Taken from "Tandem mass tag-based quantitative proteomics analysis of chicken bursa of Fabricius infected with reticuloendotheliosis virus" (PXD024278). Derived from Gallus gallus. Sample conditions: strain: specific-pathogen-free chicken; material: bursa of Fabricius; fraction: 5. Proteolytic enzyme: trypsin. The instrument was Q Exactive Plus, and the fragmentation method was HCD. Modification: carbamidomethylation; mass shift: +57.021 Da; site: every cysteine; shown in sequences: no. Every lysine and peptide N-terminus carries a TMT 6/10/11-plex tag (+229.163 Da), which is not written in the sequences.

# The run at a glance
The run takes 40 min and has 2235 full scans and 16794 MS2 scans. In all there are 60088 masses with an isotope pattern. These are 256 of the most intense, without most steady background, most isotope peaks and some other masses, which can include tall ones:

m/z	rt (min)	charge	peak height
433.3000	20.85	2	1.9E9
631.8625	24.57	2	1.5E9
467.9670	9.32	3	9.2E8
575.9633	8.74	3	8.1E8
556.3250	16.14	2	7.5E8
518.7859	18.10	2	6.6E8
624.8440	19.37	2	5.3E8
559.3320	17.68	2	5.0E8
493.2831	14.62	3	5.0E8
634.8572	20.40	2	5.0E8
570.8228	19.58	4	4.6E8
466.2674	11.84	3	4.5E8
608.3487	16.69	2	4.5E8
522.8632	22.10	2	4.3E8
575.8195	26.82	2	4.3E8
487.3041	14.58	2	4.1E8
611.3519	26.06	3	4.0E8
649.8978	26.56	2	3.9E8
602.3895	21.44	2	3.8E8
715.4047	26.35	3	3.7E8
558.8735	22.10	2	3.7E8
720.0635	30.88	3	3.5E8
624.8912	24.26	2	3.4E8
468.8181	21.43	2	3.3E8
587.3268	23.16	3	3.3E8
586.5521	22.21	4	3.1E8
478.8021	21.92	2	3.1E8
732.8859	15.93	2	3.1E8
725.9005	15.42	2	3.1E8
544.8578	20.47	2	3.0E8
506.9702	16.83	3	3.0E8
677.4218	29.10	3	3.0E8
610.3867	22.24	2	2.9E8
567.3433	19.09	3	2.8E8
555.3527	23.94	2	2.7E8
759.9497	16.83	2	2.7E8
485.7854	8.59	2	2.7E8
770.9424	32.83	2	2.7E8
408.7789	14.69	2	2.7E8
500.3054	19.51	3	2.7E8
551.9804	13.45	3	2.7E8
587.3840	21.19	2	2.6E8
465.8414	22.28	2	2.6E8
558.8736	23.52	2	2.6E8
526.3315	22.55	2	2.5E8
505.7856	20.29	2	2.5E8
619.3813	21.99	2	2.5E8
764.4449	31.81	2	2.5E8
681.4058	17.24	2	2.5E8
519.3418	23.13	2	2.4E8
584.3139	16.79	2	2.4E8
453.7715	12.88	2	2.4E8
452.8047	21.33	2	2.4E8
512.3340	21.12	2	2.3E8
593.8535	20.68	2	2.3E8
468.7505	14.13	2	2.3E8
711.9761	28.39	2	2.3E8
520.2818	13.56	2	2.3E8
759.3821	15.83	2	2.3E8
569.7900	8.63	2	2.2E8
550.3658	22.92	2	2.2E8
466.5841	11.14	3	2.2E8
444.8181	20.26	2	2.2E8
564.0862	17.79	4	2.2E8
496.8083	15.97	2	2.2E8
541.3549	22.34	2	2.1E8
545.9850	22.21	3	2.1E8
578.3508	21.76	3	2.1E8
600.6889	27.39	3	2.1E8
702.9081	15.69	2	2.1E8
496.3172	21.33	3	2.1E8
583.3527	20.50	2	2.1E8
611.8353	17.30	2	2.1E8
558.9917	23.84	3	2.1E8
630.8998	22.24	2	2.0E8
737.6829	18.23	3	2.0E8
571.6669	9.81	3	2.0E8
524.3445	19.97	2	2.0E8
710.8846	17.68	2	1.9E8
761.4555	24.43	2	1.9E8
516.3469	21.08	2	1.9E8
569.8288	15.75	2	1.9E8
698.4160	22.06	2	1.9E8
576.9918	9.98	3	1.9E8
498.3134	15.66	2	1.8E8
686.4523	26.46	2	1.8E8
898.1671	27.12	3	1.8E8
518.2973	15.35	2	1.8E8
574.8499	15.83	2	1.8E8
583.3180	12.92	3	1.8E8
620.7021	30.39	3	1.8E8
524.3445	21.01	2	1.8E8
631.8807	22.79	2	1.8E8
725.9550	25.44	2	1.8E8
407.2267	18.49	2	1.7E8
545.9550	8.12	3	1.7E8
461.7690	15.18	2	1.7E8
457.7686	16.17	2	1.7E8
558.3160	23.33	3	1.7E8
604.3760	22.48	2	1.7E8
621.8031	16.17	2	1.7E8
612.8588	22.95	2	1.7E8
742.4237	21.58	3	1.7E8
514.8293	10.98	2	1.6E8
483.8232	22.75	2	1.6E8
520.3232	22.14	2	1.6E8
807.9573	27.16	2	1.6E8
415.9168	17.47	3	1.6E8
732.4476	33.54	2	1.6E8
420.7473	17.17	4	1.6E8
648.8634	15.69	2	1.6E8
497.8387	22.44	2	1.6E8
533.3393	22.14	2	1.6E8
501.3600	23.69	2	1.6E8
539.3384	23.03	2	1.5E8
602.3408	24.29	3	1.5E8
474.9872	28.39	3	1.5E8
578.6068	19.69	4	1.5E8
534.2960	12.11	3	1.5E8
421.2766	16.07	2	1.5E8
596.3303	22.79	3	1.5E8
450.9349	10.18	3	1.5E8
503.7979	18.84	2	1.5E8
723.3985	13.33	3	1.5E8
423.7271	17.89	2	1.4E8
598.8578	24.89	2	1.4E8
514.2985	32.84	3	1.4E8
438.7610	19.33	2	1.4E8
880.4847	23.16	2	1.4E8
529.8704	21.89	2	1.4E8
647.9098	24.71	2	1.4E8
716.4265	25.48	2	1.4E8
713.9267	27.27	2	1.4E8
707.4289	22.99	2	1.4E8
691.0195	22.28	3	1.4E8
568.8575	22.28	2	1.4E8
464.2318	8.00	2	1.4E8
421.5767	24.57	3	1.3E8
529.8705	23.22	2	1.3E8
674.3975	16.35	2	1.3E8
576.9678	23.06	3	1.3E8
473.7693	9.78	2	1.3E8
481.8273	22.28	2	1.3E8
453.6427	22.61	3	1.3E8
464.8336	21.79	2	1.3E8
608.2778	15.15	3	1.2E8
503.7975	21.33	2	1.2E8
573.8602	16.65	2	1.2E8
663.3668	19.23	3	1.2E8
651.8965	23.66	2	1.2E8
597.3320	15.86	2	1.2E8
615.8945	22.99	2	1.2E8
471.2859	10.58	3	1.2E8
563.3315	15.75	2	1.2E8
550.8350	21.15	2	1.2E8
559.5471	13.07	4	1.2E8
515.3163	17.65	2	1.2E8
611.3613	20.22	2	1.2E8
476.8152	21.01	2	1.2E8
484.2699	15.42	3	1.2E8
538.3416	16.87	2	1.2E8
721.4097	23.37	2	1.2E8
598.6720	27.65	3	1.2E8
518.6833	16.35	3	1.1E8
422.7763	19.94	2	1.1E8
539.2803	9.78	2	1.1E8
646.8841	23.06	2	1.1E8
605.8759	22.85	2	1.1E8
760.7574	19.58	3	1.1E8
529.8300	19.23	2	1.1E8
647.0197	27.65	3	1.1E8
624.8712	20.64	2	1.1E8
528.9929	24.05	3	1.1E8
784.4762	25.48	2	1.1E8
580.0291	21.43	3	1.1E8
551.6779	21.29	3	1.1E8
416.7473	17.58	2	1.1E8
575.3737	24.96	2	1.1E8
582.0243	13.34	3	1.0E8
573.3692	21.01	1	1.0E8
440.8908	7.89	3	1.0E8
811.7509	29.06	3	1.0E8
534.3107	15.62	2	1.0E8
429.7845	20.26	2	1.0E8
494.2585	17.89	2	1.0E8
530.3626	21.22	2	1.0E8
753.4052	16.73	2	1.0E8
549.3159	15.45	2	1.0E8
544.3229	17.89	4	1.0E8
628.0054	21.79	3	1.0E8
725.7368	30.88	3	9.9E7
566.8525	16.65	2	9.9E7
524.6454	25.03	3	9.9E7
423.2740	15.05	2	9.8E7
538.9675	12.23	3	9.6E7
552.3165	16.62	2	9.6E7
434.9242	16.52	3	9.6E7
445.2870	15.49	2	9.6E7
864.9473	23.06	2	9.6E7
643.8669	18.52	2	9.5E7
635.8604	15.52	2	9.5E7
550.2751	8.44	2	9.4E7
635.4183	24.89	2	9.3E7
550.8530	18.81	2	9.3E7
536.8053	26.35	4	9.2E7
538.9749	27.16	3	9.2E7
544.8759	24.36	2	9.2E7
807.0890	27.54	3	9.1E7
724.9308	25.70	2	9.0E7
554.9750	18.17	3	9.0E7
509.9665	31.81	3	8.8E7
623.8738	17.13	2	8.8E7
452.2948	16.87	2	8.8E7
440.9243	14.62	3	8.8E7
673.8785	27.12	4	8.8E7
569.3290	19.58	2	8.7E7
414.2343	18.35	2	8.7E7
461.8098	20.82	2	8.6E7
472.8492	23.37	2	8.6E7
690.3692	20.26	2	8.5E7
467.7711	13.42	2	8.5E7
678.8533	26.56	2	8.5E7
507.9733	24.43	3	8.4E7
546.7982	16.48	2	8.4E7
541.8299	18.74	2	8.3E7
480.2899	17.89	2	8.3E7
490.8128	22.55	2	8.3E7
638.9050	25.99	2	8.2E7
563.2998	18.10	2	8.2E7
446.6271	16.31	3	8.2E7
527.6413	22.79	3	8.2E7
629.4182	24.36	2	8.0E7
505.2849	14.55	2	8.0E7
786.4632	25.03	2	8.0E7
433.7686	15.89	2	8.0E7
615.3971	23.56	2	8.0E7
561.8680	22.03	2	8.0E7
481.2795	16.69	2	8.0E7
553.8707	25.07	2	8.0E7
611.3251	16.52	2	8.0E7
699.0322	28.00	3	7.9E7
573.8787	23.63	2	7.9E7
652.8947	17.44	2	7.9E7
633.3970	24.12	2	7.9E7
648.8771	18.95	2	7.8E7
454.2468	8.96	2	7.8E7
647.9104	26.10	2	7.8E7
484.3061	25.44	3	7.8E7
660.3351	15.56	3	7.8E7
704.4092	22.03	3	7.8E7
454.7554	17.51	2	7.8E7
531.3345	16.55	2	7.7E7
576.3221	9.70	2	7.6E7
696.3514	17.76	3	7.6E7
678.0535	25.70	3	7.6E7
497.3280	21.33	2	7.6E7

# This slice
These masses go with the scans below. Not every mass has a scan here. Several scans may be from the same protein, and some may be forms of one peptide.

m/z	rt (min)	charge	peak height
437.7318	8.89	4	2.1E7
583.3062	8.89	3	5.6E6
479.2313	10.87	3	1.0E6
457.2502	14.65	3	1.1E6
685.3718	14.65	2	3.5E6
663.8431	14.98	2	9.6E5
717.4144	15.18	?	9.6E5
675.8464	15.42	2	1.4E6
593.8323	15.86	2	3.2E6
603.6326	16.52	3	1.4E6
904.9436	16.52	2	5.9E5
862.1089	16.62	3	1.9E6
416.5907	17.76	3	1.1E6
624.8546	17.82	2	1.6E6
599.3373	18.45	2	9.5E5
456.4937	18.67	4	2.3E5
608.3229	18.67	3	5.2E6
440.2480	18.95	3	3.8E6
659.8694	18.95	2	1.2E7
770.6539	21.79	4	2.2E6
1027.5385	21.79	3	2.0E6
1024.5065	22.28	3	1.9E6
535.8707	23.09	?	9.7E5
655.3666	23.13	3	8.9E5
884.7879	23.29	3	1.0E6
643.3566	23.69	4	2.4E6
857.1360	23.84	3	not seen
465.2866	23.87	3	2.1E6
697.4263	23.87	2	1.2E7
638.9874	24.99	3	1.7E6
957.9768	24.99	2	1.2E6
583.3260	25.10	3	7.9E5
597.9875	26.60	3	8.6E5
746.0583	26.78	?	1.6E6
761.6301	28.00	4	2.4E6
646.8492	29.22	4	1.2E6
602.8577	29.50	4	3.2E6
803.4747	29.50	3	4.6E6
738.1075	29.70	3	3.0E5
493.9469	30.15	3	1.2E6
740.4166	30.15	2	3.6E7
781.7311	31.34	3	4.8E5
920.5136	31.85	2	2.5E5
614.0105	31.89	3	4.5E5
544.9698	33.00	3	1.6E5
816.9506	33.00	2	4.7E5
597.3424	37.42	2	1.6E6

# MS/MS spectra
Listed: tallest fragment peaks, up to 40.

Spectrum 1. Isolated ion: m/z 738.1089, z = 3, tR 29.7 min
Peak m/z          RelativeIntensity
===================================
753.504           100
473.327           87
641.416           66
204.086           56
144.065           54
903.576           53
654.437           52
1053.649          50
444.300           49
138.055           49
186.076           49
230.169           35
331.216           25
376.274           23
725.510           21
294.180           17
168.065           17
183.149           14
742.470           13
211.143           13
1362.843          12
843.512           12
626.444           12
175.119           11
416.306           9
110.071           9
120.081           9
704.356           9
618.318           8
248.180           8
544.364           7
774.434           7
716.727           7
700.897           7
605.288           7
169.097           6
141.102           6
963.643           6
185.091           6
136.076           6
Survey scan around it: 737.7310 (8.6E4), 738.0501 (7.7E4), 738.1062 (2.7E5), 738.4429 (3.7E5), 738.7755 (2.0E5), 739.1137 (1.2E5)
Peak labels: 376.274 [y1 +K], 473.327 [y2 +P], 544.364 [y3 +A], 641.416 [y4 +P], 742.470 [y5 +T], 843.512 [y6 +T], 1053.649 [y8 +PI], 1362.843 [y11 +PLV], 331.216 [b1 +T], 444.300 [b2 +L], 654.437 [b4 +PL], 753.504 [b5 +V], 963.643 [b7 +PI], 416.306 [a2], 626.444 [a4], 725.510 [a5], 138.055 [HexNAc fragment oxonium], 144.065 [HexNAc fragment oxonium], 168.065 [HexNAc-2H2O oxonium], 186.076 [HexNAc-H2O oxonium], 204.086 [HexNAc oxonium], 903.576 [Y0++], 141.102 [PA-CO internal], 169.097 [PA internal], 183.149 [LP-CO internal], 211.143 [LP internal], 230.169 [whole tag]
Proposed peptide: TLPLVPITTPAPK with O-linked sugar of composition HexNAc2 (+406.159 Da) (unlocalised)
Certainty: 0.90

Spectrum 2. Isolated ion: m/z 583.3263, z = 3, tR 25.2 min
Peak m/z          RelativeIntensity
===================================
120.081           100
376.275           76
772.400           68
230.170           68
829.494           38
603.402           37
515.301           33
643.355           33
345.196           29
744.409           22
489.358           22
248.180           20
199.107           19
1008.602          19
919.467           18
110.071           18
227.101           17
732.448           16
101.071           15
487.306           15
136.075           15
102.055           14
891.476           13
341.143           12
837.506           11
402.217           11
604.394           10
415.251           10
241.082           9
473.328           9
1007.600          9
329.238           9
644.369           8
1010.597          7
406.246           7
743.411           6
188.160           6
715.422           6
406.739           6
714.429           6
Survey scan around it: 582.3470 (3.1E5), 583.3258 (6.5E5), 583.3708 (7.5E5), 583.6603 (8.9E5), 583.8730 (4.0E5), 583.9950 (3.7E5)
Peak labels: 376.275 [y1 +K], 473.328 [y2 +P], 329.238 [b1 +V], 515.301 [b3 +DA], 643.355 [b4 +Q], 772.400 [b5 +E], 487.306 [a3], 744.409 [a5], 101.071 [imm Q], 102.055 [imm E], 120.081 [imm F], 230.170 [whole tag]
Proposed peptide: VDAQEENFLPK
Certainty: 0.98

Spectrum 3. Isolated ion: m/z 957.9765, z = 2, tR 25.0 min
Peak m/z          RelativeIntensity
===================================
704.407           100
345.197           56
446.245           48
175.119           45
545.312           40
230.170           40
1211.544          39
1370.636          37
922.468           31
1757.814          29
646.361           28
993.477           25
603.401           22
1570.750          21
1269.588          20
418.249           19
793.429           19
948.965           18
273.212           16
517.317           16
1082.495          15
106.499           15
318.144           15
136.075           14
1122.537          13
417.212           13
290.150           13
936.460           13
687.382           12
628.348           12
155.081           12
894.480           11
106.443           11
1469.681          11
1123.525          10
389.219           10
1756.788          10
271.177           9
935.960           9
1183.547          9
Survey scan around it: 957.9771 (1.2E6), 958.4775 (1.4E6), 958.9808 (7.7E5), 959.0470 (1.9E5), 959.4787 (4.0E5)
Peak labels: 175.119 [y1 +R], 704.407 [y6], 993.477 [y8 +CE], 1269.588 [y10 +FE], 1370.636 [y11 +T], 1570.750 [y13 +TV], 345.197 [b1 +D], 446.245 [b2 +T], 545.312 [b3 +V], 646.361 [b4 +T], 793.429 [b5 +F], 922.468 [b6 +E], 1082.495 [b7 +C], 1211.544 [b8 +E], 271.177 [y2-NH3], 687.382 [y6-NH3], 628.348 [b4-H2O], 418.249 [a2], 517.317 [a3], 894.480 [a6], 1183.547 [a8], 948.965 [parent-H2O++], 155.081 [PG internal], 318.144 [PGY internal], 417.212 [PGYV internal], 136.075 [imm Y], 230.170 [whole tag]
Proposed peptide: DTVTFECEPGYVIR
Certainty: 0.99

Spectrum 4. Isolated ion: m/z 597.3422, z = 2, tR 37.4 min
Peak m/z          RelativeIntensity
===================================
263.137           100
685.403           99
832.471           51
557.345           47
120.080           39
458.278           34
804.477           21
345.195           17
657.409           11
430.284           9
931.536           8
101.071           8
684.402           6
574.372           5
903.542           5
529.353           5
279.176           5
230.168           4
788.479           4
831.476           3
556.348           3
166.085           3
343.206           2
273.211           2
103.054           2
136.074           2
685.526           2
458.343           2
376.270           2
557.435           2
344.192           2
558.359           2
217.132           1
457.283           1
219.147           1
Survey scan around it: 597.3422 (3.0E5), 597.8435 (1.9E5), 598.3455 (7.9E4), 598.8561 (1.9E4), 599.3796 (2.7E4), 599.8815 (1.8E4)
Peak labels: 166.085 [y1 +F], 263.137 [y2 +P], 345.195 [b1 +D], 458.278 [b2 +I], 557.345 [b3 +V], 685.403 [b4 +Q], 832.471 [b5 +F], 931.536 [b6 +V], 344.192 [y3-H2O], 430.284 [a2], 529.353 [a3], 657.409 [a4], 804.477 [a5], 903.542 [a6], 101.071 [imm Q], 120.080 [imm F], 230.168 [whole tag]
Proposed peptide: DIVQFVPF
Certainty: 0.99

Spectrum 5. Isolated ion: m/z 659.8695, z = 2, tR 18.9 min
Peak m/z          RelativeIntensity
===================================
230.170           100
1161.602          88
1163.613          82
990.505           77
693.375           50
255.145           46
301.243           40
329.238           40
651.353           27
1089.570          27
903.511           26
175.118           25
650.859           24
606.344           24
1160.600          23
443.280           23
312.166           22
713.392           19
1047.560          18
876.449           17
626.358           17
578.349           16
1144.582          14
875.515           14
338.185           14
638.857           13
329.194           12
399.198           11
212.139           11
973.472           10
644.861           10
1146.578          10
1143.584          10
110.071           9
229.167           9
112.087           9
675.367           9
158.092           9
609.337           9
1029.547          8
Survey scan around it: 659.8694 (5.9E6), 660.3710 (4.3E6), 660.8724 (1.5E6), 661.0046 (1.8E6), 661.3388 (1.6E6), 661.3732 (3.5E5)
Peak labels: 175.118 [y1 +R], 329.194 [y3 +GP], 626.358 [y6 +PLS], 713.392 [y7 +S], 876.449 [y8 +Y], 990.505 [y9 +N], 329.238 [b1 +V], 443.280 [b2 +N], 606.344 [b3 +Y], 693.375 [b4 +S], 903.511 [b6 +PL], 1047.560 [b8 +SG], 158.092 [y1-NH3], 255.145 [y2-NH3], 312.166 [y3-NH3], 399.198 [y4-NH3], 609.337 [y6-NH3], 973.472 [y9-NH3], 675.367 [b4-H2O], 1029.547 [b8-H2O], 301.243 [a1], 578.349 [a3], 875.515 [a6], 650.859 [parent-H2O++], 651.353 [parent-NH3++], 112.087 [imm R-NH3], 230.170 [whole tag]
Proposed peptide: VNYSPLSGPR
Certainty: 0.99

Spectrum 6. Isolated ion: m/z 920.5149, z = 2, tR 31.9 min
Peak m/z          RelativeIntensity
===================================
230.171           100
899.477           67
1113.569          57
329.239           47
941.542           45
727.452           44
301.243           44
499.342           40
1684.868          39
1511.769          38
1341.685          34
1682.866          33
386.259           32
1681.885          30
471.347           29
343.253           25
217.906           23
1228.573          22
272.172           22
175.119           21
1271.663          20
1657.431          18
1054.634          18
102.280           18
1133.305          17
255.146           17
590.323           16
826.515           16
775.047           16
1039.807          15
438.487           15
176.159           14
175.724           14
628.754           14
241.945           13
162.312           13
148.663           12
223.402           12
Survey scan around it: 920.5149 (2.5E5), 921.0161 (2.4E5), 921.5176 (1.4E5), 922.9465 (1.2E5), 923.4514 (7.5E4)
Peak labels: 175.119 [y1 +R], 272.172 [y2 +P], 899.477 [y8], 1113.569 [y10 +VD], 1341.685 [y12 +LD], 1511.769 [y14 +GI], 329.239 [b1 +V], 386.259 [b2 +G], 499.342 [b3 +I], 727.452 [b5 +LD], 826.515 [b6 +V], 941.542 [b7 +D], 1054.634 [b8 +L], 1271.663 [b10 +CG], 255.146 [y2-NH3], 301.243 [a1], 471.347 [a3], 230.171 [whole tag]
Proposed peptide: VGILDVDLCGPSIPR
Certainty: 0.99

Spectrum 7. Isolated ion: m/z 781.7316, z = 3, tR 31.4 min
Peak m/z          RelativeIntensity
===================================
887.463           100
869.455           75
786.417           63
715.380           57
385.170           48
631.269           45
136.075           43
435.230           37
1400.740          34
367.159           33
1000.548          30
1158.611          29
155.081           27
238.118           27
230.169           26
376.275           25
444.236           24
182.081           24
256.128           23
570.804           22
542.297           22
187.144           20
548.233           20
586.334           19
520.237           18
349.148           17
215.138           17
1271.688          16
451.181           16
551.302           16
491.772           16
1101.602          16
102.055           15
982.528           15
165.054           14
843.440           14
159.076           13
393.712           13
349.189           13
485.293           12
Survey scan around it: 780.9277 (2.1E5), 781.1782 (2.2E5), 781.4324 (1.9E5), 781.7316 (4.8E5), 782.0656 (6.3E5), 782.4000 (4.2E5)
Peak labels: no assignments
Proposed peptide: no reliable match

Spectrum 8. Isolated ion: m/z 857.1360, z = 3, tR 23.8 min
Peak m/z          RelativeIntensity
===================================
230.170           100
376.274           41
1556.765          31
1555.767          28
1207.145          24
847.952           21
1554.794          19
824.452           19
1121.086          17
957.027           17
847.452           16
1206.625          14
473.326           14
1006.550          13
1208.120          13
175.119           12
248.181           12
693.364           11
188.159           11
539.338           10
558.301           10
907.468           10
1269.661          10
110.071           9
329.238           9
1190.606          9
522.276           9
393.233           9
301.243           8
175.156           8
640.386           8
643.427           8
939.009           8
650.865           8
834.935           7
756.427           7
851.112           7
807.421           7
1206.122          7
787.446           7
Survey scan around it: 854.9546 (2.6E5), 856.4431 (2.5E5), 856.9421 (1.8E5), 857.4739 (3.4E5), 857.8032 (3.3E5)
Compared with scan 5, this peptide measures about 1250.66 Da heavier. Recurring here: scan 5's b1, b4 and y1.
Peak labels: 175.119 [y1 +R], 558.301 [y5], 756.427 [y7 +VV], 1269.661 [y12], 939.009 [y18++], 1121.086 [y21++ +NYS], 329.238 [b1 +V], 693.364 [b4 +NYS], 650.865 [b10++], 807.421 [b13++ +PSE], 957.027 [b16++ +SIV], 1006.550 [b17++ +V], 301.243 [a1], 230.170 [whole tag]
Proposed peptide: VNYSPLSGPRPSESIVVPANTR
Certainty: 0.90

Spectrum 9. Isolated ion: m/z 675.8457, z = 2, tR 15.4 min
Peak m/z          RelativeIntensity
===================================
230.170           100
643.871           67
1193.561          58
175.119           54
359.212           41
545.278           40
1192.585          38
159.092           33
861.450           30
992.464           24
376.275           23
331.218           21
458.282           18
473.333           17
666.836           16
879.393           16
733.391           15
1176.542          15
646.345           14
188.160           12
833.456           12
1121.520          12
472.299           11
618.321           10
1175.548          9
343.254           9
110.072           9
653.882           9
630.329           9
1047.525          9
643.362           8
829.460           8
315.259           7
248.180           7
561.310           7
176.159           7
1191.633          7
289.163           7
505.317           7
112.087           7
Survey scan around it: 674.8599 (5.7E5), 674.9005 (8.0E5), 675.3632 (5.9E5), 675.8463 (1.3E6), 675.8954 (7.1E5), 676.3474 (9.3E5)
Peak labels: 175.119 [y1 +R], 879.393 [y7], 359.212 [b1 +E], 472.299 [b2 +I], 733.391 [b5 +SSS], 861.450 [b6 +Q], 1047.525 [b7 +W], 331.218 [a1], 833.456 [a6], 666.836 [parent-H2O++], 112.087 [imm R-NH3], 159.092 [imm W], 230.170 [whole tag]
Proposed peptide: EISSSQWER
Certainty: 0.99

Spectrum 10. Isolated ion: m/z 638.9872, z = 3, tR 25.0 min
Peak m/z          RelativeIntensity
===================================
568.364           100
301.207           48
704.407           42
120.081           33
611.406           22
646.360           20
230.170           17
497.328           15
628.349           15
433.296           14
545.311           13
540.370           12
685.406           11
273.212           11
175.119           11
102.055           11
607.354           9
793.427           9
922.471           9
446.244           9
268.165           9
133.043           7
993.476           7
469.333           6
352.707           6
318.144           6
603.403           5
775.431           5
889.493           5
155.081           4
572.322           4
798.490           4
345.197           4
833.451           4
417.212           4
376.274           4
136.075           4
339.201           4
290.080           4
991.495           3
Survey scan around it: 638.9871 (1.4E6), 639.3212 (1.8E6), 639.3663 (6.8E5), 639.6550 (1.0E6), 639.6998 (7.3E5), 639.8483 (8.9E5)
The same neutral mass as scan 3, at another charge and at about the same time. Shared peaks include that scan's b2, b3, b4, b5, b6, y1, y6 and y8.
Peak labels: 175.119 [y1 +R], 607.354 [y5], 704.407 [y6 +P], 352.707 [y6++], 833.451 [y7 +E], 993.476 [y8 +C], 345.197 [b1 +D], 446.244 [b2 +T], 545.311 [b3 +V], 646.360 [b4 +T], 793.427 [b5 +F], 922.471 [b6 +E], 628.349 [b4-H2O], 318.144 [PGY internal], 417.212 [PGYV internal], 102.055 [imm E], 120.081 [imm F], 133.043 [imm C(cam)], 136.075 [imm Y], 230.170 [whole tag]
Proposed peptide: DTVTFECEPGYVIR
Certainty: 0.99

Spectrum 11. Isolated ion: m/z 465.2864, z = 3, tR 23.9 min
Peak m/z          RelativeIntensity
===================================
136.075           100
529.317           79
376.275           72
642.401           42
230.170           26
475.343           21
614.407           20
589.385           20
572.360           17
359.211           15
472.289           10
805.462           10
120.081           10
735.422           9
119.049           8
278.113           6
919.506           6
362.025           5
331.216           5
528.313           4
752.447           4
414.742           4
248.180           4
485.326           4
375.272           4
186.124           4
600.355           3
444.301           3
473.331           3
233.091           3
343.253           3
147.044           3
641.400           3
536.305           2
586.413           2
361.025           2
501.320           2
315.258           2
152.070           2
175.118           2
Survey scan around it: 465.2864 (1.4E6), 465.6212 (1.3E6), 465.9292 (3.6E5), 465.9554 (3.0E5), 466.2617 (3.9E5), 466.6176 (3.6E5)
Peak labels: 376.275 [y1 +K], 475.343 [y2 +V], 589.385 [y3 +N], 752.447 [y4 +Y], 359.211 [b1 +E], 529.317 [b3 +IG], 642.401 [b4 +I], 805.462 [b5 +Y], 919.506 [b6 +N], 572.360 [y3-NH3], 735.422 [y4-NH3], 331.216 [a1], 444.301 [a2], 501.320 [a3], 614.407 [a4], 278.113 [YN internal], 136.075 [imm Y], 230.170 [whole tag]
Proposed peptide: EIGIYNVK
Certainty: 0.99

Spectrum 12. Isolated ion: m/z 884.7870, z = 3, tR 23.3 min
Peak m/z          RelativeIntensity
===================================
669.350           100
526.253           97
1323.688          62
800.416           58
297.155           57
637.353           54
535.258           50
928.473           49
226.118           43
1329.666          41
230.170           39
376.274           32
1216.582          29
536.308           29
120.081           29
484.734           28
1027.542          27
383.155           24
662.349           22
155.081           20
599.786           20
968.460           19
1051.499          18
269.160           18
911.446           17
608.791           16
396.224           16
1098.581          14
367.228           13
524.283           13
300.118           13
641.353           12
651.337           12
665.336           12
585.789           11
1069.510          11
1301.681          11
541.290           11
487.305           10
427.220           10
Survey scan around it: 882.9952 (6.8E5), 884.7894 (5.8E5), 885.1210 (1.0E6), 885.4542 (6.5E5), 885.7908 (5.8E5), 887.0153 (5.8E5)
Peak labels: 376.274 [y1 +K], 536.308 [y2 +C], 637.353 [y3 +T], 800.416 [y4 +Y], 928.473 [y5 +Q], 1027.542 [y6 +V], 1098.581 [y7 +A], 1323.688 [y10 +PGA], 662.349 [y10++], 367.228 [b1 +H], 541.290 [b3 +SS], 669.350 [b4 +Q], 427.220 [b6++ +PS], 968.460 [b7 +D], 484.734 [b7++], 1069.510 [b8 +T], 535.258 [b8++], 1216.582 [b9 +F], 608.791 [b9++], 1329.666 [b10 +L], 665.336 [b10++], 911.446 [y5-NH3], 651.337 [b4-H2O], 1051.499 [b8-H2O], 526.253 [b8-H2O++], 599.786 [b9-H2O++], 641.353 [a4], 155.081 [PG internal], 226.118 [QP internal], 297.155 [PGAA internal], 300.118 [PSD internal], 396.224 [PGAAV internal], 524.283 [PGAAVQ internal], 120.081 [imm F], 230.170 [whole tag]
Proposed peptide: HSSQPSDTFLPGAAVQYTCK
Certainty: 0.99

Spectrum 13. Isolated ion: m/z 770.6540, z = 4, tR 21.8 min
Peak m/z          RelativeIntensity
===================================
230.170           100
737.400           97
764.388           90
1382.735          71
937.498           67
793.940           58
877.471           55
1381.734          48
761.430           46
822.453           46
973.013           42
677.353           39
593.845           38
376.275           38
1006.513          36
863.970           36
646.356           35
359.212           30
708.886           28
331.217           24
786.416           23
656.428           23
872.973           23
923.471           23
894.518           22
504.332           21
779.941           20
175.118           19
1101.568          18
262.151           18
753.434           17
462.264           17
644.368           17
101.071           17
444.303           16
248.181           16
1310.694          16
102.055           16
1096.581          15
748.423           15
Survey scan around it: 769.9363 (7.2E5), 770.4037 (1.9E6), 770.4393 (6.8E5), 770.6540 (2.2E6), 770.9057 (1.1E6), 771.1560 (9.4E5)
Peak labels: 175.118 [y1 +R], 262.151 [y2 +S], 462.264 [y4 +TV], 677.353 [y6 +SQ], 764.388 [y7 +S], 877.471 [y8 +L], 1006.513 [y9 +E], 593.845 [b6++], 644.368 [b7++ +T], 708.886 [b8++ +E], 737.400 [b9++ +G], 793.940 [b10++ +L], 822.453 [b11++ +G], 872.973 [b12++ +T], 937.498 [b13++ +E], 973.013 [b14++ +A], 1101.568 [b16++ +QE], 863.970 [b12-H2O++], 101.071 [imm Q], 102.055 [imm E], 230.170 [whole tag]
Proposed peptide: LQNKEDTEGLGTEAQELSSQTVSR selected as M+1
Certainty: 0.99

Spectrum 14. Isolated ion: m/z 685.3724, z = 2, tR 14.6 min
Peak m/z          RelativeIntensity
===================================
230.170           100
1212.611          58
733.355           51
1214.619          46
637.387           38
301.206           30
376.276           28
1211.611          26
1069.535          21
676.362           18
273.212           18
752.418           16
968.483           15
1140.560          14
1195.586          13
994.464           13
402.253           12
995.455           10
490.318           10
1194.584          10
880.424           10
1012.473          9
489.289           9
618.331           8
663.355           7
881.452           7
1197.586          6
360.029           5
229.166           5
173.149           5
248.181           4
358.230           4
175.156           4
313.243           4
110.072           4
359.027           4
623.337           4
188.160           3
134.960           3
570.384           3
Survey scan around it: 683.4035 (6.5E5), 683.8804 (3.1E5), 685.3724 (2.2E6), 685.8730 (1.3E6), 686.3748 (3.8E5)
Peak labels: 376.276 [y1 +K], 490.318 [y2 +N], 637.387 [y3 +F], 752.418 [y4 +D], 881.452 [y5 +E], 968.483 [y6 +S], 1069.535 [y7 +T], 301.206 [b1 +A], 402.253 [b2 +T], 489.289 [b3 +S], 618.331 [b4 +E], 733.355 [b5 +D], 880.424 [b6 +F], 994.464 [b7 +N], 273.212 [a1], 676.362 [parent-H2O++], 230.170 [whole tag]
Proposed peptide: ATSEDFNK
Certainty: 0.99

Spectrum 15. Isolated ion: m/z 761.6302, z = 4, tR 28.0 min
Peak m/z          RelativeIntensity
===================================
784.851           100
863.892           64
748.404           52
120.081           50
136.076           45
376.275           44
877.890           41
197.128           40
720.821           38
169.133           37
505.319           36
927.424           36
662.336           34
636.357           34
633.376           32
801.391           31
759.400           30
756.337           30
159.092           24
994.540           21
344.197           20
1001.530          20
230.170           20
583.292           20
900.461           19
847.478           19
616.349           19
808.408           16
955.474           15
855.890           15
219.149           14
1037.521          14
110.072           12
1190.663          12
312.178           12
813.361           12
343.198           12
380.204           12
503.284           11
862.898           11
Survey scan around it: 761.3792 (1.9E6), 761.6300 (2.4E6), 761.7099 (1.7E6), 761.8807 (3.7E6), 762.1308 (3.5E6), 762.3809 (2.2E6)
Peak labels: 376.275 [y1 +K], 505.319 [y2 +E], 633.376 [y3 +Q], 748.404 [y4 +D], 847.478 [y5 +V], 994.540 [y6 +F], 1190.663 [y8 +PV], 801.391 [b5], 900.461 [b6 +V], 1037.521 [b7 +H], 583.292 [b8++ +Q], 720.821 [b10++ +CD], 756.337 [b11++ +A], 784.851 [b12++ +G], 877.890 [b13++ +W], 927.424 [b14++ +V], 616.349 [y3-NH3], 636.357 [y9-H2O++], 169.133 [VP-CO internal], 197.128 [VP internal], 344.197 [PVF internal], 110.072 [imm H], 120.081 [imm F], 159.092 [imm W], 230.170 [whole tag]
Proposed peptide: VQDNDVHQCDAGWVPVFVDQEK
Certainty: 0.99

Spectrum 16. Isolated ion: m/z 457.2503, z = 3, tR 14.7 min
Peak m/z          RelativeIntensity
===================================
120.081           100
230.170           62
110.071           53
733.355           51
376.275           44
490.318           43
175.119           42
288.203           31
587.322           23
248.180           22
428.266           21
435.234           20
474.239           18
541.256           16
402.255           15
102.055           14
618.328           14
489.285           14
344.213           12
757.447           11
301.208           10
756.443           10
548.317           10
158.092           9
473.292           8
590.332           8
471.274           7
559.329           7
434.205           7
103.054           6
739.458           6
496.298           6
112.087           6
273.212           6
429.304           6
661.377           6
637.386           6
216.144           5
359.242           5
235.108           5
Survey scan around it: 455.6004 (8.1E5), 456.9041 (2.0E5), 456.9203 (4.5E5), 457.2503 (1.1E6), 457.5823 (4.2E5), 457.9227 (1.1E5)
Same neutral mass as scan 14, in a different charge state and at about the same time. Shared peaks include that scan's b1, b2, b3, b4, b5, y1, y2 and y3.
Peak labels: 376.275 [y1 +K], 490.318 [y2 +N], 637.386 [y3 +F], 301.208 [b1 +A], 402.255 [b2 +T], 489.285 [b3 +S], 618.328 [b4 +E], 733.355 [b5 +D], 473.292 [y2-NH3], 471.274 [b3-H2O], 273.212 [a1], 590.332 [a4], 102.055 [imm E], 120.081 [imm F], 230.170 [whole tag]
Proposed peptide: ATSEDFNK
Certainty: 0.99

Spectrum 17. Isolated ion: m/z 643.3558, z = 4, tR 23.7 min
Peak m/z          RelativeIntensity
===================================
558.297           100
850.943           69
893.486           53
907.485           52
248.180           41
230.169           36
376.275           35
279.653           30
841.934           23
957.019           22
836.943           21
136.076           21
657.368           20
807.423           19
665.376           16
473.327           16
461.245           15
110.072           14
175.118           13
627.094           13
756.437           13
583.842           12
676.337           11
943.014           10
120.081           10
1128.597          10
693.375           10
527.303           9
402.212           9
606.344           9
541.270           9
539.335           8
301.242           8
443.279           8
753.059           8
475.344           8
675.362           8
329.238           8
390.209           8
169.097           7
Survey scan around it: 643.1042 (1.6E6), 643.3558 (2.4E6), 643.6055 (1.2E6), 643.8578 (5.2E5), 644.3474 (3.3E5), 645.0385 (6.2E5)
Peak labels: 175.118 [y1 +R], 390.209 [y3 +NT], 461.245 [y4 +A], 558.297 [y5 +P], 279.653 [y5++], 657.368 [y6 +V], 756.437 [y7 +V], 329.238 [b1 +V], 443.279 [b2 +N], 606.344 [b3 +Y], 693.375 [b4 +S], 807.423 [b13++], 850.943 [b14++ +S], 907.485 [b15++ +I], 957.019 [b16++ +V], 541.270 [y5-NH3], 675.362 [b4-H2O], 841.934 [b14-H2O++], 301.242 [a1], 169.097 [PA internal], 136.076 [imm Y], 230.169 [whole tag]
Proposed peptide: VNYSPLSGPRPSESIVVPANTR selected as M+1
Certainty: 0.99

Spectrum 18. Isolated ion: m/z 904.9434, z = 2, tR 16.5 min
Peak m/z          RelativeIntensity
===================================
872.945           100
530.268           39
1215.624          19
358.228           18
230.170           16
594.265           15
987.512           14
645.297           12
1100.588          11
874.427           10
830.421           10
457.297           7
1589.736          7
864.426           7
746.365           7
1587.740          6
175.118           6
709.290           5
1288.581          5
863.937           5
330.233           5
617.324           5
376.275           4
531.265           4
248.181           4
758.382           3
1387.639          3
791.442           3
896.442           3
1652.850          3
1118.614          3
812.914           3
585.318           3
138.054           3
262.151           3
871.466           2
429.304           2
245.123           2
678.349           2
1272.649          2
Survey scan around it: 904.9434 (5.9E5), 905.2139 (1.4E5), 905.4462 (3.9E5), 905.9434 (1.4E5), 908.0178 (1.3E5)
Peak labels: 175.118 [y1 +R], 262.151 [y2 +S], 594.265 [y5 +GQM(ox)], 709.290 [y6 +N(deam)], 358.228 [b1 +Q], 457.297 [b2 +V], 617.324 [b3 +C], 746.365 [b4 +E], 874.427 [b5 +Q], 987.512 [b6 +L], 1100.588 [b7 +I], 1215.624 [b8 +N(deam)], 1272.649 [b9 +G], 245.123 [y2-NH3], 530.268 [y5-CH4SO], 645.297 [y6-CH4SO], 758.382 [y7-CH4SO], 871.466 [y8-CH4SO], 330.233 [a1], 429.304 [a2], 872.945 [parent-CH4SO++], 896.442 [parent-NH3++], 230.170 [whole tag]
Proposed peptide: QVCEQLIN(deam)GQM(ox)SR
Certainty: 0.99

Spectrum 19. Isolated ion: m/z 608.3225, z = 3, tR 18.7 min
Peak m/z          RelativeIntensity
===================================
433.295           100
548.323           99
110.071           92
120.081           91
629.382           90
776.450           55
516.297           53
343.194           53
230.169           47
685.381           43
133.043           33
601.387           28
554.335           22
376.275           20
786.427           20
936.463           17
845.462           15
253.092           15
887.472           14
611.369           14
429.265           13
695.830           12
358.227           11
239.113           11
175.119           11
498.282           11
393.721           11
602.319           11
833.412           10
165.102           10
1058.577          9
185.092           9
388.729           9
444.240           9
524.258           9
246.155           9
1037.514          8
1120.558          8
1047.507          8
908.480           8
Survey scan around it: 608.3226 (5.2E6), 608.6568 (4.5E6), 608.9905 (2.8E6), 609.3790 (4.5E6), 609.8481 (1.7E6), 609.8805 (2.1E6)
Peak labels: 376.275 [y1 +K], 433.295 [y2 +G], 548.323 [y3 +D], 685.381 [y4 +H], 343.194 [y4++], 786.427 [y5 +T], 393.721 [y5++], 887.472 [y6 +T], 444.240 [y6++], 1047.507 [y7 +C], 524.258 [y7++], 358.227 [b2 +GA], 429.265 [b3 +A], 516.297 [b4 +S], 629.382 [b5 +I], 776.450 [b6 +F], 1037.514 [b8 +CT], 695.830 [b11++ +THD], 498.282 [b4-H2O], 611.369 [b5-H2O], 1120.558 [b9-H2O], 601.387 [a5], 602.319 [parent-H2O+++], 239.113 [TH internal], 253.092 [HD internal], 110.071 [imm H], 120.081 [imm F], 133.043 [imm C(cam)], 230.169 [whole tag]
Proposed peptide: GAASIFCTTHDGK
Certainty: 0.99

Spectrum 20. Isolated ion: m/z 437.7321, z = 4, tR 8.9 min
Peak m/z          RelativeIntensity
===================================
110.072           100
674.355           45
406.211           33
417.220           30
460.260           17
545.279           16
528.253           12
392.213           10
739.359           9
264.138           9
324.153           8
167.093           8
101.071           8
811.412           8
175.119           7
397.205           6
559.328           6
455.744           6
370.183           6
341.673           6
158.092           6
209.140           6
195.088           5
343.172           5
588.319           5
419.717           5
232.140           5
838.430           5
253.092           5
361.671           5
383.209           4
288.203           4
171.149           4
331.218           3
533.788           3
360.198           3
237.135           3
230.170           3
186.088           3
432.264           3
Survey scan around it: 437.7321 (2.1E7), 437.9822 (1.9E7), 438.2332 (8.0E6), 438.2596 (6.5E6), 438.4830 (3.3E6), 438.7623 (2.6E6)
Peak labels: 175.119 [y1 +R], 232.140 [y2 +G], 360.198 [y3 +Q], 417.220 [y4 +G], 545.279 [y5 +Q], 341.673 [y6++ +H], 739.359 [y7 +G], 370.183 [y7++], 838.430 [y8 +V], 419.717 [y8++], 331.218 [b1 +T], 460.260 [b2 +E], 559.328 [b3 +V], 674.355 [b4 +D], 811.412 [b5 +H], 406.211 [b5++], 455.744 [b6++ +V], 533.788 [b8++ +VG], 158.092 [y1-NH3], 343.172 [y3-NH3], 528.253 [y5-NH3], 361.671 [y7-NH3++], 432.264 [a2], 167.093 [GH-CO internal], 186.088 [QG internal], 195.088 [GH internal], 209.140 [HV-CO internal], 237.135 [HV internal], 253.092 [DH internal], 101.071 [imm Q], 110.072 [imm H], 230.170 [whole tag]
Proposed peptide: TEVDHVVGHQGQGR
Certainty: 0.99

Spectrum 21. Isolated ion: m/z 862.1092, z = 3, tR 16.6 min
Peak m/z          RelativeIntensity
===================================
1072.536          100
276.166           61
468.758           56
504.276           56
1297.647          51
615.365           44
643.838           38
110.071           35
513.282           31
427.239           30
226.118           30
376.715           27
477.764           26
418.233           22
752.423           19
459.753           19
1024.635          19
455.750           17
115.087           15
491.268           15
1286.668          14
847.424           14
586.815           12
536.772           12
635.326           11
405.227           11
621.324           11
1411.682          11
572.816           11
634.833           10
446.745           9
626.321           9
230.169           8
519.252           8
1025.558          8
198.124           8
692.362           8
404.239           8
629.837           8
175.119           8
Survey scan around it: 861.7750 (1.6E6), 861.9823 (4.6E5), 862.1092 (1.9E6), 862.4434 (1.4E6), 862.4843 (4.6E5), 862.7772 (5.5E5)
Peak labels: 175.119 [y1 +R], 276.166 [y2 +T], 519.252 [y4 +QD], 847.424 [y7 +SQI], 1072.536 [y9 +PQ], 536.772 [y9++], 1297.647 [y11 +PQ], 1411.682 [y12 +N], 615.365 [b4], 752.423 [b5 +H], 376.715 [b5++], 427.239 [b6++ +T], 477.764 [b7++ +T], 1025.558 [b8 +A], 513.282 [b8++], 586.815 [b9++ +F], 1286.668 [b10 +N], 643.838 [b10++], 692.362 [b11++ +P], 418.233 [b6-H2O++], 468.758 [b7-H2O++], 504.276 [b8-H2O++], 634.833 [b10-H2O++], 635.326 [b10-NH3++], 198.124 [PQ-CO internal], 226.118 [PQ internal], 110.071 [imm H], 230.169 [whole tag]
Proposed peptide: ASLNHTTAFNPQPQSQIQDTR selected as M+1
Certainty: 0.99

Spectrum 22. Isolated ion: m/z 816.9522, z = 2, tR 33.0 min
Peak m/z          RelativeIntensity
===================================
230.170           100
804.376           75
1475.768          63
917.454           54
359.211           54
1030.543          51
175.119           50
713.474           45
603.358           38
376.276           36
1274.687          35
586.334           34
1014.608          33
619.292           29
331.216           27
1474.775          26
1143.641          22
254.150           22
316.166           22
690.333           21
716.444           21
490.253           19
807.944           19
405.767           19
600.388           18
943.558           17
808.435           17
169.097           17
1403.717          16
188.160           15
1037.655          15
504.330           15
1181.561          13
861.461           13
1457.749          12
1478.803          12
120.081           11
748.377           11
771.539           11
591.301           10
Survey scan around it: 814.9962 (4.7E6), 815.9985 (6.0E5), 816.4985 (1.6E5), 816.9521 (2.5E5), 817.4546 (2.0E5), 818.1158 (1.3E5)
Peak labels: 175.119 [y1 +R], 603.358 [y5], 716.444 [y6 +L], 943.558 [y8 +NI], 1014.608 [y9 +A], 1143.641 [y10 +E], 1274.687 [y11 +M], 359.211 [b1 +E], 490.253 [b2 +M], 619.292 [b3 +E], 690.333 [b4 +A], 804.376 [b5 +N], 917.454 [b6 +I], 1030.543 [b7 +L], 586.334 [y5-NH3], 331.216 [a1], 591.301 [a3], 807.944 [parent-H2O++], 808.435 [parent-NH3++], 169.097 [PA internal], 316.166 [PAF internal], 120.081 [imm F], 230.170 [whole tag]
Proposed peptide: EMEANILPAFLR
Certainty: 0.99

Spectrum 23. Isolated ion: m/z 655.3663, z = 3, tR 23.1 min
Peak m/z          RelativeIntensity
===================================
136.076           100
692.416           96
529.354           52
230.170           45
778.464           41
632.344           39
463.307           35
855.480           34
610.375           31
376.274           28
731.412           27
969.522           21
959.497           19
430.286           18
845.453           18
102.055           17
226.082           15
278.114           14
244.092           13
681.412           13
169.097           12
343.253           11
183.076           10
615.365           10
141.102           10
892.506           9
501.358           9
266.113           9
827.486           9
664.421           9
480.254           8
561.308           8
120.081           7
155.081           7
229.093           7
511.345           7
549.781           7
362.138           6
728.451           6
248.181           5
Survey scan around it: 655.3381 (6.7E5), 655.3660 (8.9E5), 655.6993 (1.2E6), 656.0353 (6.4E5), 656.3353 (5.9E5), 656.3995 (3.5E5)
Peak labels: 376.274 [y1 +K], 463.307 [y2 +S], 610.375 [y3 +F], 681.412 [y4 +A], 778.464 [y5 +P], 892.506 [y6 +N], 561.308 [b3 +TET], 632.344 [b4 +A], 731.412 [b5 +V], 845.453 [b6 +N], 959.497 [b7 +N], 102.055 [imm E], 120.081 [imm F], 230.170 [whole tag]
Proposed peptide: TETAVNNLNPAFSK
Certainty: 0.99

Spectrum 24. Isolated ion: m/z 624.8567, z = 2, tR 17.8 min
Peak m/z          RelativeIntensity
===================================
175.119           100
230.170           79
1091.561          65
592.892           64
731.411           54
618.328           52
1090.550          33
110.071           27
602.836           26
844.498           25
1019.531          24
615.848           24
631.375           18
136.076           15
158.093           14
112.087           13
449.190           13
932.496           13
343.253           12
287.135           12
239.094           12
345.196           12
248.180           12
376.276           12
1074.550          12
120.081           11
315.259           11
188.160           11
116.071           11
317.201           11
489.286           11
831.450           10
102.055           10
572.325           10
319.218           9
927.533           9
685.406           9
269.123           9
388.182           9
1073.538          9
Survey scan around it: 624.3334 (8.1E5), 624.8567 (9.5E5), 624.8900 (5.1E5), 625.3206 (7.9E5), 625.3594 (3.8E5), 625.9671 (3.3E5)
Peak labels: 175.119 [y1 +R], 631.375 [y5], 831.450 [y7 +AE], 932.496 [y8 +T], 317.201 [b1 +S], 489.286 [b3 +TA], 618.328 [b4 +E], 731.411 [b5 +L], 844.498 [b6 +L], 158.093 [y1-NH3], 287.135 [y2-NH3], 388.182 [y3-NH3], 927.533 [b7-H2O], 615.848 [parent-H2O++], 102.055 [imm E], 112.087 [imm R-NH3], 230.170 [whole tag]
Proposed peptide: STAELLTER
Certainty: 0.90

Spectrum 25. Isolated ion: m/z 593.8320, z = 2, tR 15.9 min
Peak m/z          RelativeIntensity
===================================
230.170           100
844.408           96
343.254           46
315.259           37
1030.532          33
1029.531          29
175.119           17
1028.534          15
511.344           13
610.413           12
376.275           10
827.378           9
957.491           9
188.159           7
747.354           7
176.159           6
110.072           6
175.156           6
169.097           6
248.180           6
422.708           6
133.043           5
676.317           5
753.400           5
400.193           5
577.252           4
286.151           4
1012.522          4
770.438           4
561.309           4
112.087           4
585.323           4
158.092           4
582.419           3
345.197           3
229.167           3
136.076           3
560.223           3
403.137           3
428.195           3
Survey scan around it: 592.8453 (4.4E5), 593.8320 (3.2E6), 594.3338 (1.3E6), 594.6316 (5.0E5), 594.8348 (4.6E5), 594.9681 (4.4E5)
Peak labels: 175.119 [y1 +R], 577.252 [y4 +CNQ], 676.317 [y5 +V], 747.354 [y6 +A], 844.408 [y7 +P], 422.708 [y7++], 343.254 [b1 +L], 511.344 [b3 +PA], 610.413 [b4 +V], 770.438 [b5 +C], 158.092 [y1-NH3], 286.151 [y2-NH3], 400.193 [y3-NH3], 560.223 [y4-NH3], 827.378 [y7-NH3], 315.259 [a1], 582.419 [a4], 585.323 [parent-NH3++], 169.097 [PA internal], 403.137 [CNQ internal], 428.195 [PAVC internal], 112.087 [imm R-NH3], 133.043 [imm C(cam)], 230.170 [whole tag]
Proposed peptide: LPAVCNQR
Certainty: 0.99

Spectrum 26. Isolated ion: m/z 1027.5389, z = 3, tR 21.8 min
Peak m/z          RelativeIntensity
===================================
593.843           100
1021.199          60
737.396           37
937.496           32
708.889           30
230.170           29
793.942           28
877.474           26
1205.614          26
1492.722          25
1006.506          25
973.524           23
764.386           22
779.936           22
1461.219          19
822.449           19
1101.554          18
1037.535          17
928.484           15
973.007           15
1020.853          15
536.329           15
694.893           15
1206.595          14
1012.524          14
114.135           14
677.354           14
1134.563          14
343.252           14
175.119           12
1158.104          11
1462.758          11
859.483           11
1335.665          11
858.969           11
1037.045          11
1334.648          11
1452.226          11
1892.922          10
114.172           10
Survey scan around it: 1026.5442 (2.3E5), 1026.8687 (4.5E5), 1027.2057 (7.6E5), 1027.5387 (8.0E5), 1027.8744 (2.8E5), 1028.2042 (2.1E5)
Peak labels: 175.119 [y1 +R], 677.354 [y6], 764.386 [y7 +S], 877.474 [y8 +L], 1006.506 [y9 +E], 1134.563 [y10 +Q], 1205.614 [y11 +A], 1334.648 [y12 +E], 1492.722 [y14 +GT], 1892.922 [y18], 343.252 [b1 +L], 536.329 [b5++], 593.843 [b6++ +D], 708.889 [b8++ +TE], 737.396 [b9++ +G], 793.942 [b10++ +L], 822.449 [b11++ +G], 937.496 [b13++ +TE], 973.007 [b14++ +A], 1037.045 [b15++ +Q], 1101.554 [b16++ +E], 1158.104 [b17++ +L], 928.484 [b13-H2O++], 1020.853 [parent-H2O+++], 1021.199 [parent-NH3+++], 230.170 [whole tag]
Proposed peptide: LQNKEDTEGLGTEAQELSSQTVSR selected as M+2
Certainty: 0.99

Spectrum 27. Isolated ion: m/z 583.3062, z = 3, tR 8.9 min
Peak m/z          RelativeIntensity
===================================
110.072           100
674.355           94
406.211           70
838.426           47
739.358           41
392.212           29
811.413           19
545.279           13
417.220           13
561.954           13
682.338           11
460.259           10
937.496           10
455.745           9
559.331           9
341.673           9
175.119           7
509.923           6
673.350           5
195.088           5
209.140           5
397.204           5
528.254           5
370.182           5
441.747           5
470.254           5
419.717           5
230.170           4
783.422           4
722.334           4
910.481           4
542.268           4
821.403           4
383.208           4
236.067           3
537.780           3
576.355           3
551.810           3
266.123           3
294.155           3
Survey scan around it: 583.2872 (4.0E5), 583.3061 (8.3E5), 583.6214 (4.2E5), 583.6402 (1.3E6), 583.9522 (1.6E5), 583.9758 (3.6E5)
The same neutral mass as scan 20, in a different charge state and at about the same time. Shared peaks include that scan's y1, y4, y5, y6++, y7, y7++, y8 and y8++.
Peak labels: 175.119 [y1 +R], 417.220 [y4 +GQG], 545.279 [y5 +Q], 682.338 [y6 +H], 341.673 [y6++], 739.358 [y7 +G], 370.182 [y7++], 838.426 [y8 +V], 419.717 [y8++], 937.496 [y9 +V], 537.780 [y10++ +H], 460.259 [b2 +TE], 559.331 [b3 +V], 674.355 [b4 +D], 811.413 [b5 +H], 406.211 [b5++], 910.481 [b6 +V], 455.745 [b6++], 528.254 [y5-NH3], 722.334 [y7-NH3], 821.403 [y8-NH3], 397.204 [b5-H2O++], 783.422 [a5], 195.088 [GH internal], 266.123 [HQ internal], 294.155 [VGH internal], 110.072 [imm H], 230.170 [whole tag]
Proposed peptide: TEVDHVVGHQGQGR
Certainty: 0.99

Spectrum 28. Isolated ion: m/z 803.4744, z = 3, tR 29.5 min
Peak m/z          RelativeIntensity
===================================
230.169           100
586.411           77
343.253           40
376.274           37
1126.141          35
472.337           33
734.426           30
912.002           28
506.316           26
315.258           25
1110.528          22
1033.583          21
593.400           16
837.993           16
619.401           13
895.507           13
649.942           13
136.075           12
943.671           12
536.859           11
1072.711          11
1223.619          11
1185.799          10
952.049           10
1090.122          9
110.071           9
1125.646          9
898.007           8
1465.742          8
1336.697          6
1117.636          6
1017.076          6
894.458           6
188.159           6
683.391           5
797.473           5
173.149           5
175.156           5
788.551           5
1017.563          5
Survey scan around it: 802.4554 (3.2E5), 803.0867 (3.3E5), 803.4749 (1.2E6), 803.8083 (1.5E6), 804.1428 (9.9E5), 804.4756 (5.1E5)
Peak labels: 376.274 [y1 +K], 586.411 [y3 +PI], 943.671 [y4 +K], 472.337 [y4++], 1072.711 [y5 +E], 536.859 [y5++], 1185.799 [y6 +L], 593.400 [y6++], 649.942 [y7++ +I], 837.993 [y10++ +CSE], 895.507 [y11++ +D], 952.049 [y12++ +I], 1033.583 [y13++ +Y], 343.253 [b1 +I], 506.316 [b2 +Y], 619.401 [b3 +I], 734.426 [b4 +D], 894.458 [b5 +C], 1110.528 [b7 +SE], 1223.619 [b8 +I], 1336.697 [b9 +L], 1465.742 [b10 +E], 912.002 [b11++ +K], 1017.076 [b13++ +PI], 315.258 [a1], 797.473 [parent-H2O+++], 136.075 [imm Y], 230.169 [whole tag]
Proposed peptide: IYIDCSEILEKPIK
Certainty: 0.99

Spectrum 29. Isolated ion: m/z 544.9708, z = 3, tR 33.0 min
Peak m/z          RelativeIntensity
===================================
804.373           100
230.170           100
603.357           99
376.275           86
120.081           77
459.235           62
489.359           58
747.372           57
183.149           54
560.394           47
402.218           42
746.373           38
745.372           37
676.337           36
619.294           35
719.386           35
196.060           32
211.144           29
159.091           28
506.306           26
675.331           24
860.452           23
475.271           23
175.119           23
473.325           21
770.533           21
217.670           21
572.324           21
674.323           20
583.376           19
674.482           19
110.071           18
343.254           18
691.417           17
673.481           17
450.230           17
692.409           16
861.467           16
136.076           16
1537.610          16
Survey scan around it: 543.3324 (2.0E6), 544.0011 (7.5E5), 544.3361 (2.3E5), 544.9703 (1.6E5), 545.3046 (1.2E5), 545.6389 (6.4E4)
The same neutral mass as scan 22, in a different charge state and at about the same time. Recurring here: that scan's b3, b5, y1 and y5.
Peak labels: 175.119 [y1 +R], 506.306 [y4 +AFL], 603.357 [y5 +P], 572.324 [y10++], 619.294 [b3 +EME], 804.373 [b5 +AN], 120.081 [imm F], 230.170 [whole tag]
Proposed peptide: EMEANILPAFLR
Certainty: 0.99

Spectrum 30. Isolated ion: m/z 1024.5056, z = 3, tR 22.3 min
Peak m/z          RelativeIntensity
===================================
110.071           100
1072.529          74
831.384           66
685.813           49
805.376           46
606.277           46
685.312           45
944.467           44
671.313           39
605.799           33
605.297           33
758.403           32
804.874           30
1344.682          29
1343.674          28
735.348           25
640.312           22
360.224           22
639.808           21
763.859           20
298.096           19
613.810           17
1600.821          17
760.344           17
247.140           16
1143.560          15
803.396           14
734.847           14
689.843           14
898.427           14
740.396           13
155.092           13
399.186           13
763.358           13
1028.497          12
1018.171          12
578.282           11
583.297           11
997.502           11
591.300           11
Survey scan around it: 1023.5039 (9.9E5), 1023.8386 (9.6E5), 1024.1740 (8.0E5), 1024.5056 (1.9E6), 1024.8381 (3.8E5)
Peak labels: no assignments
Proposed peptide: none found

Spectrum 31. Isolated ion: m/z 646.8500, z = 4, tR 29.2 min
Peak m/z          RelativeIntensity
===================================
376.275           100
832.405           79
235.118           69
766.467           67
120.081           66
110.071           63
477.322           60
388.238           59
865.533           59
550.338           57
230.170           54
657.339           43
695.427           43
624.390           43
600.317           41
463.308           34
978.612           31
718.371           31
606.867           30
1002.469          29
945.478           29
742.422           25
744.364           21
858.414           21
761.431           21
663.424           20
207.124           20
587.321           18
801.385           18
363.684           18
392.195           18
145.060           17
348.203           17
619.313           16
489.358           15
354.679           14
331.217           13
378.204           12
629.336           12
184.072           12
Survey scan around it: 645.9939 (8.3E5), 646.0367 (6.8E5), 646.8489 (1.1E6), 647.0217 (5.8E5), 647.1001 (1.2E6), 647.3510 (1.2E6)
Peak labels: no assignments
Proposed peptide: no confident match

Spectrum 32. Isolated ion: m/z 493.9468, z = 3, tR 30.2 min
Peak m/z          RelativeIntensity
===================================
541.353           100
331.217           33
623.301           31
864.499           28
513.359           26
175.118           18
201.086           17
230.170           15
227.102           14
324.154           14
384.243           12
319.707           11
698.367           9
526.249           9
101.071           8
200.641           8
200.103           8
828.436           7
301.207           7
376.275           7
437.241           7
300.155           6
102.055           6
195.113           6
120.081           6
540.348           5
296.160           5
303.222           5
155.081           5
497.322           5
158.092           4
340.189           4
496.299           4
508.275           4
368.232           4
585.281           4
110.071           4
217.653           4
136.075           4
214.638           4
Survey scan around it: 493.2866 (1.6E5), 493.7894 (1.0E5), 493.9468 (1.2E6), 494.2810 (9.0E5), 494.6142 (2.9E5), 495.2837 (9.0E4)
Peak labels: 331.217 [b1 +T], 541.353 [b3 +PL], 864.499 [b6 +PPE], 200.103 [y2-H2O], 201.086 [y2-NH3], 300.155 [y3-NH3], 303.222 [a1], 513.359 [a3], 195.113 [PP internal], 227.102 [PE internal], 324.154 [PPE internal], 340.189 [PEL internal], 437.241 [LPPE internal], 508.275 [PPELA internal], 526.249 [PELAD internal], 623.301 [PPELAD internal], 101.071 [imm Q], 102.055 [imm E], 230.170 [whole tag]
Proposed peptide: TPLPPELADVQA
Certainty: 0.90

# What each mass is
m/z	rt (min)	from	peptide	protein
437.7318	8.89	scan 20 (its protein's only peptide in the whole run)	TEVDHVVGHQGQGR	TPP1 (rests on one peptide)
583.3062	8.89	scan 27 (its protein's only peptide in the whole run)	TEVDHVVGHQGQGR	TPP1 (rests on one peptide)
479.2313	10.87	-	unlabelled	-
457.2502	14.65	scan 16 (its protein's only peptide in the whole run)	ATSEDFNK	ELMO1 (rests on one peptide)
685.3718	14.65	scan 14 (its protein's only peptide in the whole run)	ATSEDFNK	ELMO1 (rests on one peptide)
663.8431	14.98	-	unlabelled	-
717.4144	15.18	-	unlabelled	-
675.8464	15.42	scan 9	EISSSQWER	ORC5
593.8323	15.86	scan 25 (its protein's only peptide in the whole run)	LPAVCNQR	INCENP (rests on one peptide)
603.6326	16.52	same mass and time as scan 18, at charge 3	QVCEQLIN(deam)GQM(ox)SR	COL12A1
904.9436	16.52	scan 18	QVCEQLIN(deam)GQM(ox)SR	COL12A1
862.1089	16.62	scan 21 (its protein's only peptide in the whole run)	ASLNHTTAFNPQPQSQIQDTR selected as M+1	RUNX1 (rests on one peptide)
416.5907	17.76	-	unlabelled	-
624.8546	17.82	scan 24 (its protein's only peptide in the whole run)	STAELLTER	CGN (rests on one peptide)
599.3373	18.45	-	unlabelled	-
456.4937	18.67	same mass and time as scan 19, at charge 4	GAASIFCTTHDGK	CR1
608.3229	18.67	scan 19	GAASIFCTTHDGK	CR1
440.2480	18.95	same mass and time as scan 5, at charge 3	VNYSPLSGPR	COL12A1
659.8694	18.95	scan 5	VNYSPLSGPR	COL12A1
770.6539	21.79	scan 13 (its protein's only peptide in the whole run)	LQNKEDTEGLGTEAQELSSQTVSR selected as M+1	INCENP (rests on one peptide)
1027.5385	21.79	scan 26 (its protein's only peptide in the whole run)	LQNKEDTEGLGTEAQELSSQTVSR selected as M+2	INCENP (rests on one peptide)
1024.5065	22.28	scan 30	unlabelled	-
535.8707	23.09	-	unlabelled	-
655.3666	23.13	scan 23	TETAVNNLNPAFSK	CPNE2
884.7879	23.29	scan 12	HSSQPSDTFLPGAAVQYTCK	CR1
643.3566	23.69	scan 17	VNYSPLSGPRPSESIVVPANTR selected as M+1	COL12A1
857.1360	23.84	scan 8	VNYSPLSGPRPSESIVVPANTR	COL12A1
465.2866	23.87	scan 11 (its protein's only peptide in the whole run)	EIGIYNVK	GTF2F2 (rests on one peptide)
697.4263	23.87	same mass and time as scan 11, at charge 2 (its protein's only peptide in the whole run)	EIGIYNVK	GTF2F2 (rests on one peptide)
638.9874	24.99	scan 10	DTVTFECEPGYVIR	CR1
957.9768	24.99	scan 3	DTVTFECEPGYVIR	CR1
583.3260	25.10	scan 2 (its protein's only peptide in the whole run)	VDAQEENFLPK	SULF2 (rests on one peptide)
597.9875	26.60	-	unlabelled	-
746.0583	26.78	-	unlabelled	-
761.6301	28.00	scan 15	VQDNDVHQCDAGWVPVFVDQEK	NUBP2
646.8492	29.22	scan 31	unlabelled	-
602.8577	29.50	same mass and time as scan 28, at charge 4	IYIDCSEILEKPIK	COL12A1
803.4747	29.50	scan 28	IYIDCSEILEKPIK	COL12A1
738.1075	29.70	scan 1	TLPLVPITTPAPK with O-linked sugar of composition HexNAc2 (+406.159 Da) (unlocalised)	COL12A1
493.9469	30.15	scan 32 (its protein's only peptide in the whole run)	TPLPPELADVQA	ZNF706 (rests on one peptide)
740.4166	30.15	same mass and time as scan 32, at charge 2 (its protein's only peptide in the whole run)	TPLPPELADVQA	ZNF706 (rests on one peptide)
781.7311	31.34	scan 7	unlabelled	-
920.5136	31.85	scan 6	VGILDVDLCGPSIPR	NUBP2
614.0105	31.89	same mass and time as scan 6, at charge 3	VGILDVDLCGPSIPR	NUBP2
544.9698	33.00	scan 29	EMEANILPAFLR	ORC5
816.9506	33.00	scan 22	EMEANILPAFLR	ORC5
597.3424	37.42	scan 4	DIVQFVPF	CPNE2

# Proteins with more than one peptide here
- Scans 1, 5, 8, 17, 18 and 28: 5 peptides of Collagen alpha-1(XII) chain (COL12A1, P13944). These scans cover residues 1745-1757, 1970-1991, 2666-2679 and 2914-2926 of its 3124 residues.
- Scans 3, 10, 12 and 19: 3 peptides of Complement C3b/C4b receptor 1 (Knops blood group) (CR1, A0A8V1A7L6). These scans cover residues 810-822, 860-873 and 1101-1120 of its 2180 residues.
- Scans 4 and 23: 2 peptides of Copine-2 (CPNE2, A0A8V0ZLZ5). These scans cover residues 124-137 and 561-568 of its 608 residues.
- Scans 6 and 15: 2 peptides of Cytosolic Fe-S cluster assembly factor NUBP2 (NUBP2, Q5ZKV4). These scans cover residues 47-61 and 65-86 of its 272 residues.
- Scans 9, 22 and 29: 2 peptides of Origin recognition complex subunit 5 (ORC5, A0A8V0Y3N9). These scans cover residues 144-155 and 284-292 of its 453 residues.
- Scans 13, 25 and 26: 2 peptides of Inner centromere protein (INCENP, A0A8V1A7E1). These scans cover residues 10-17 and 105-128 of its 936 residues.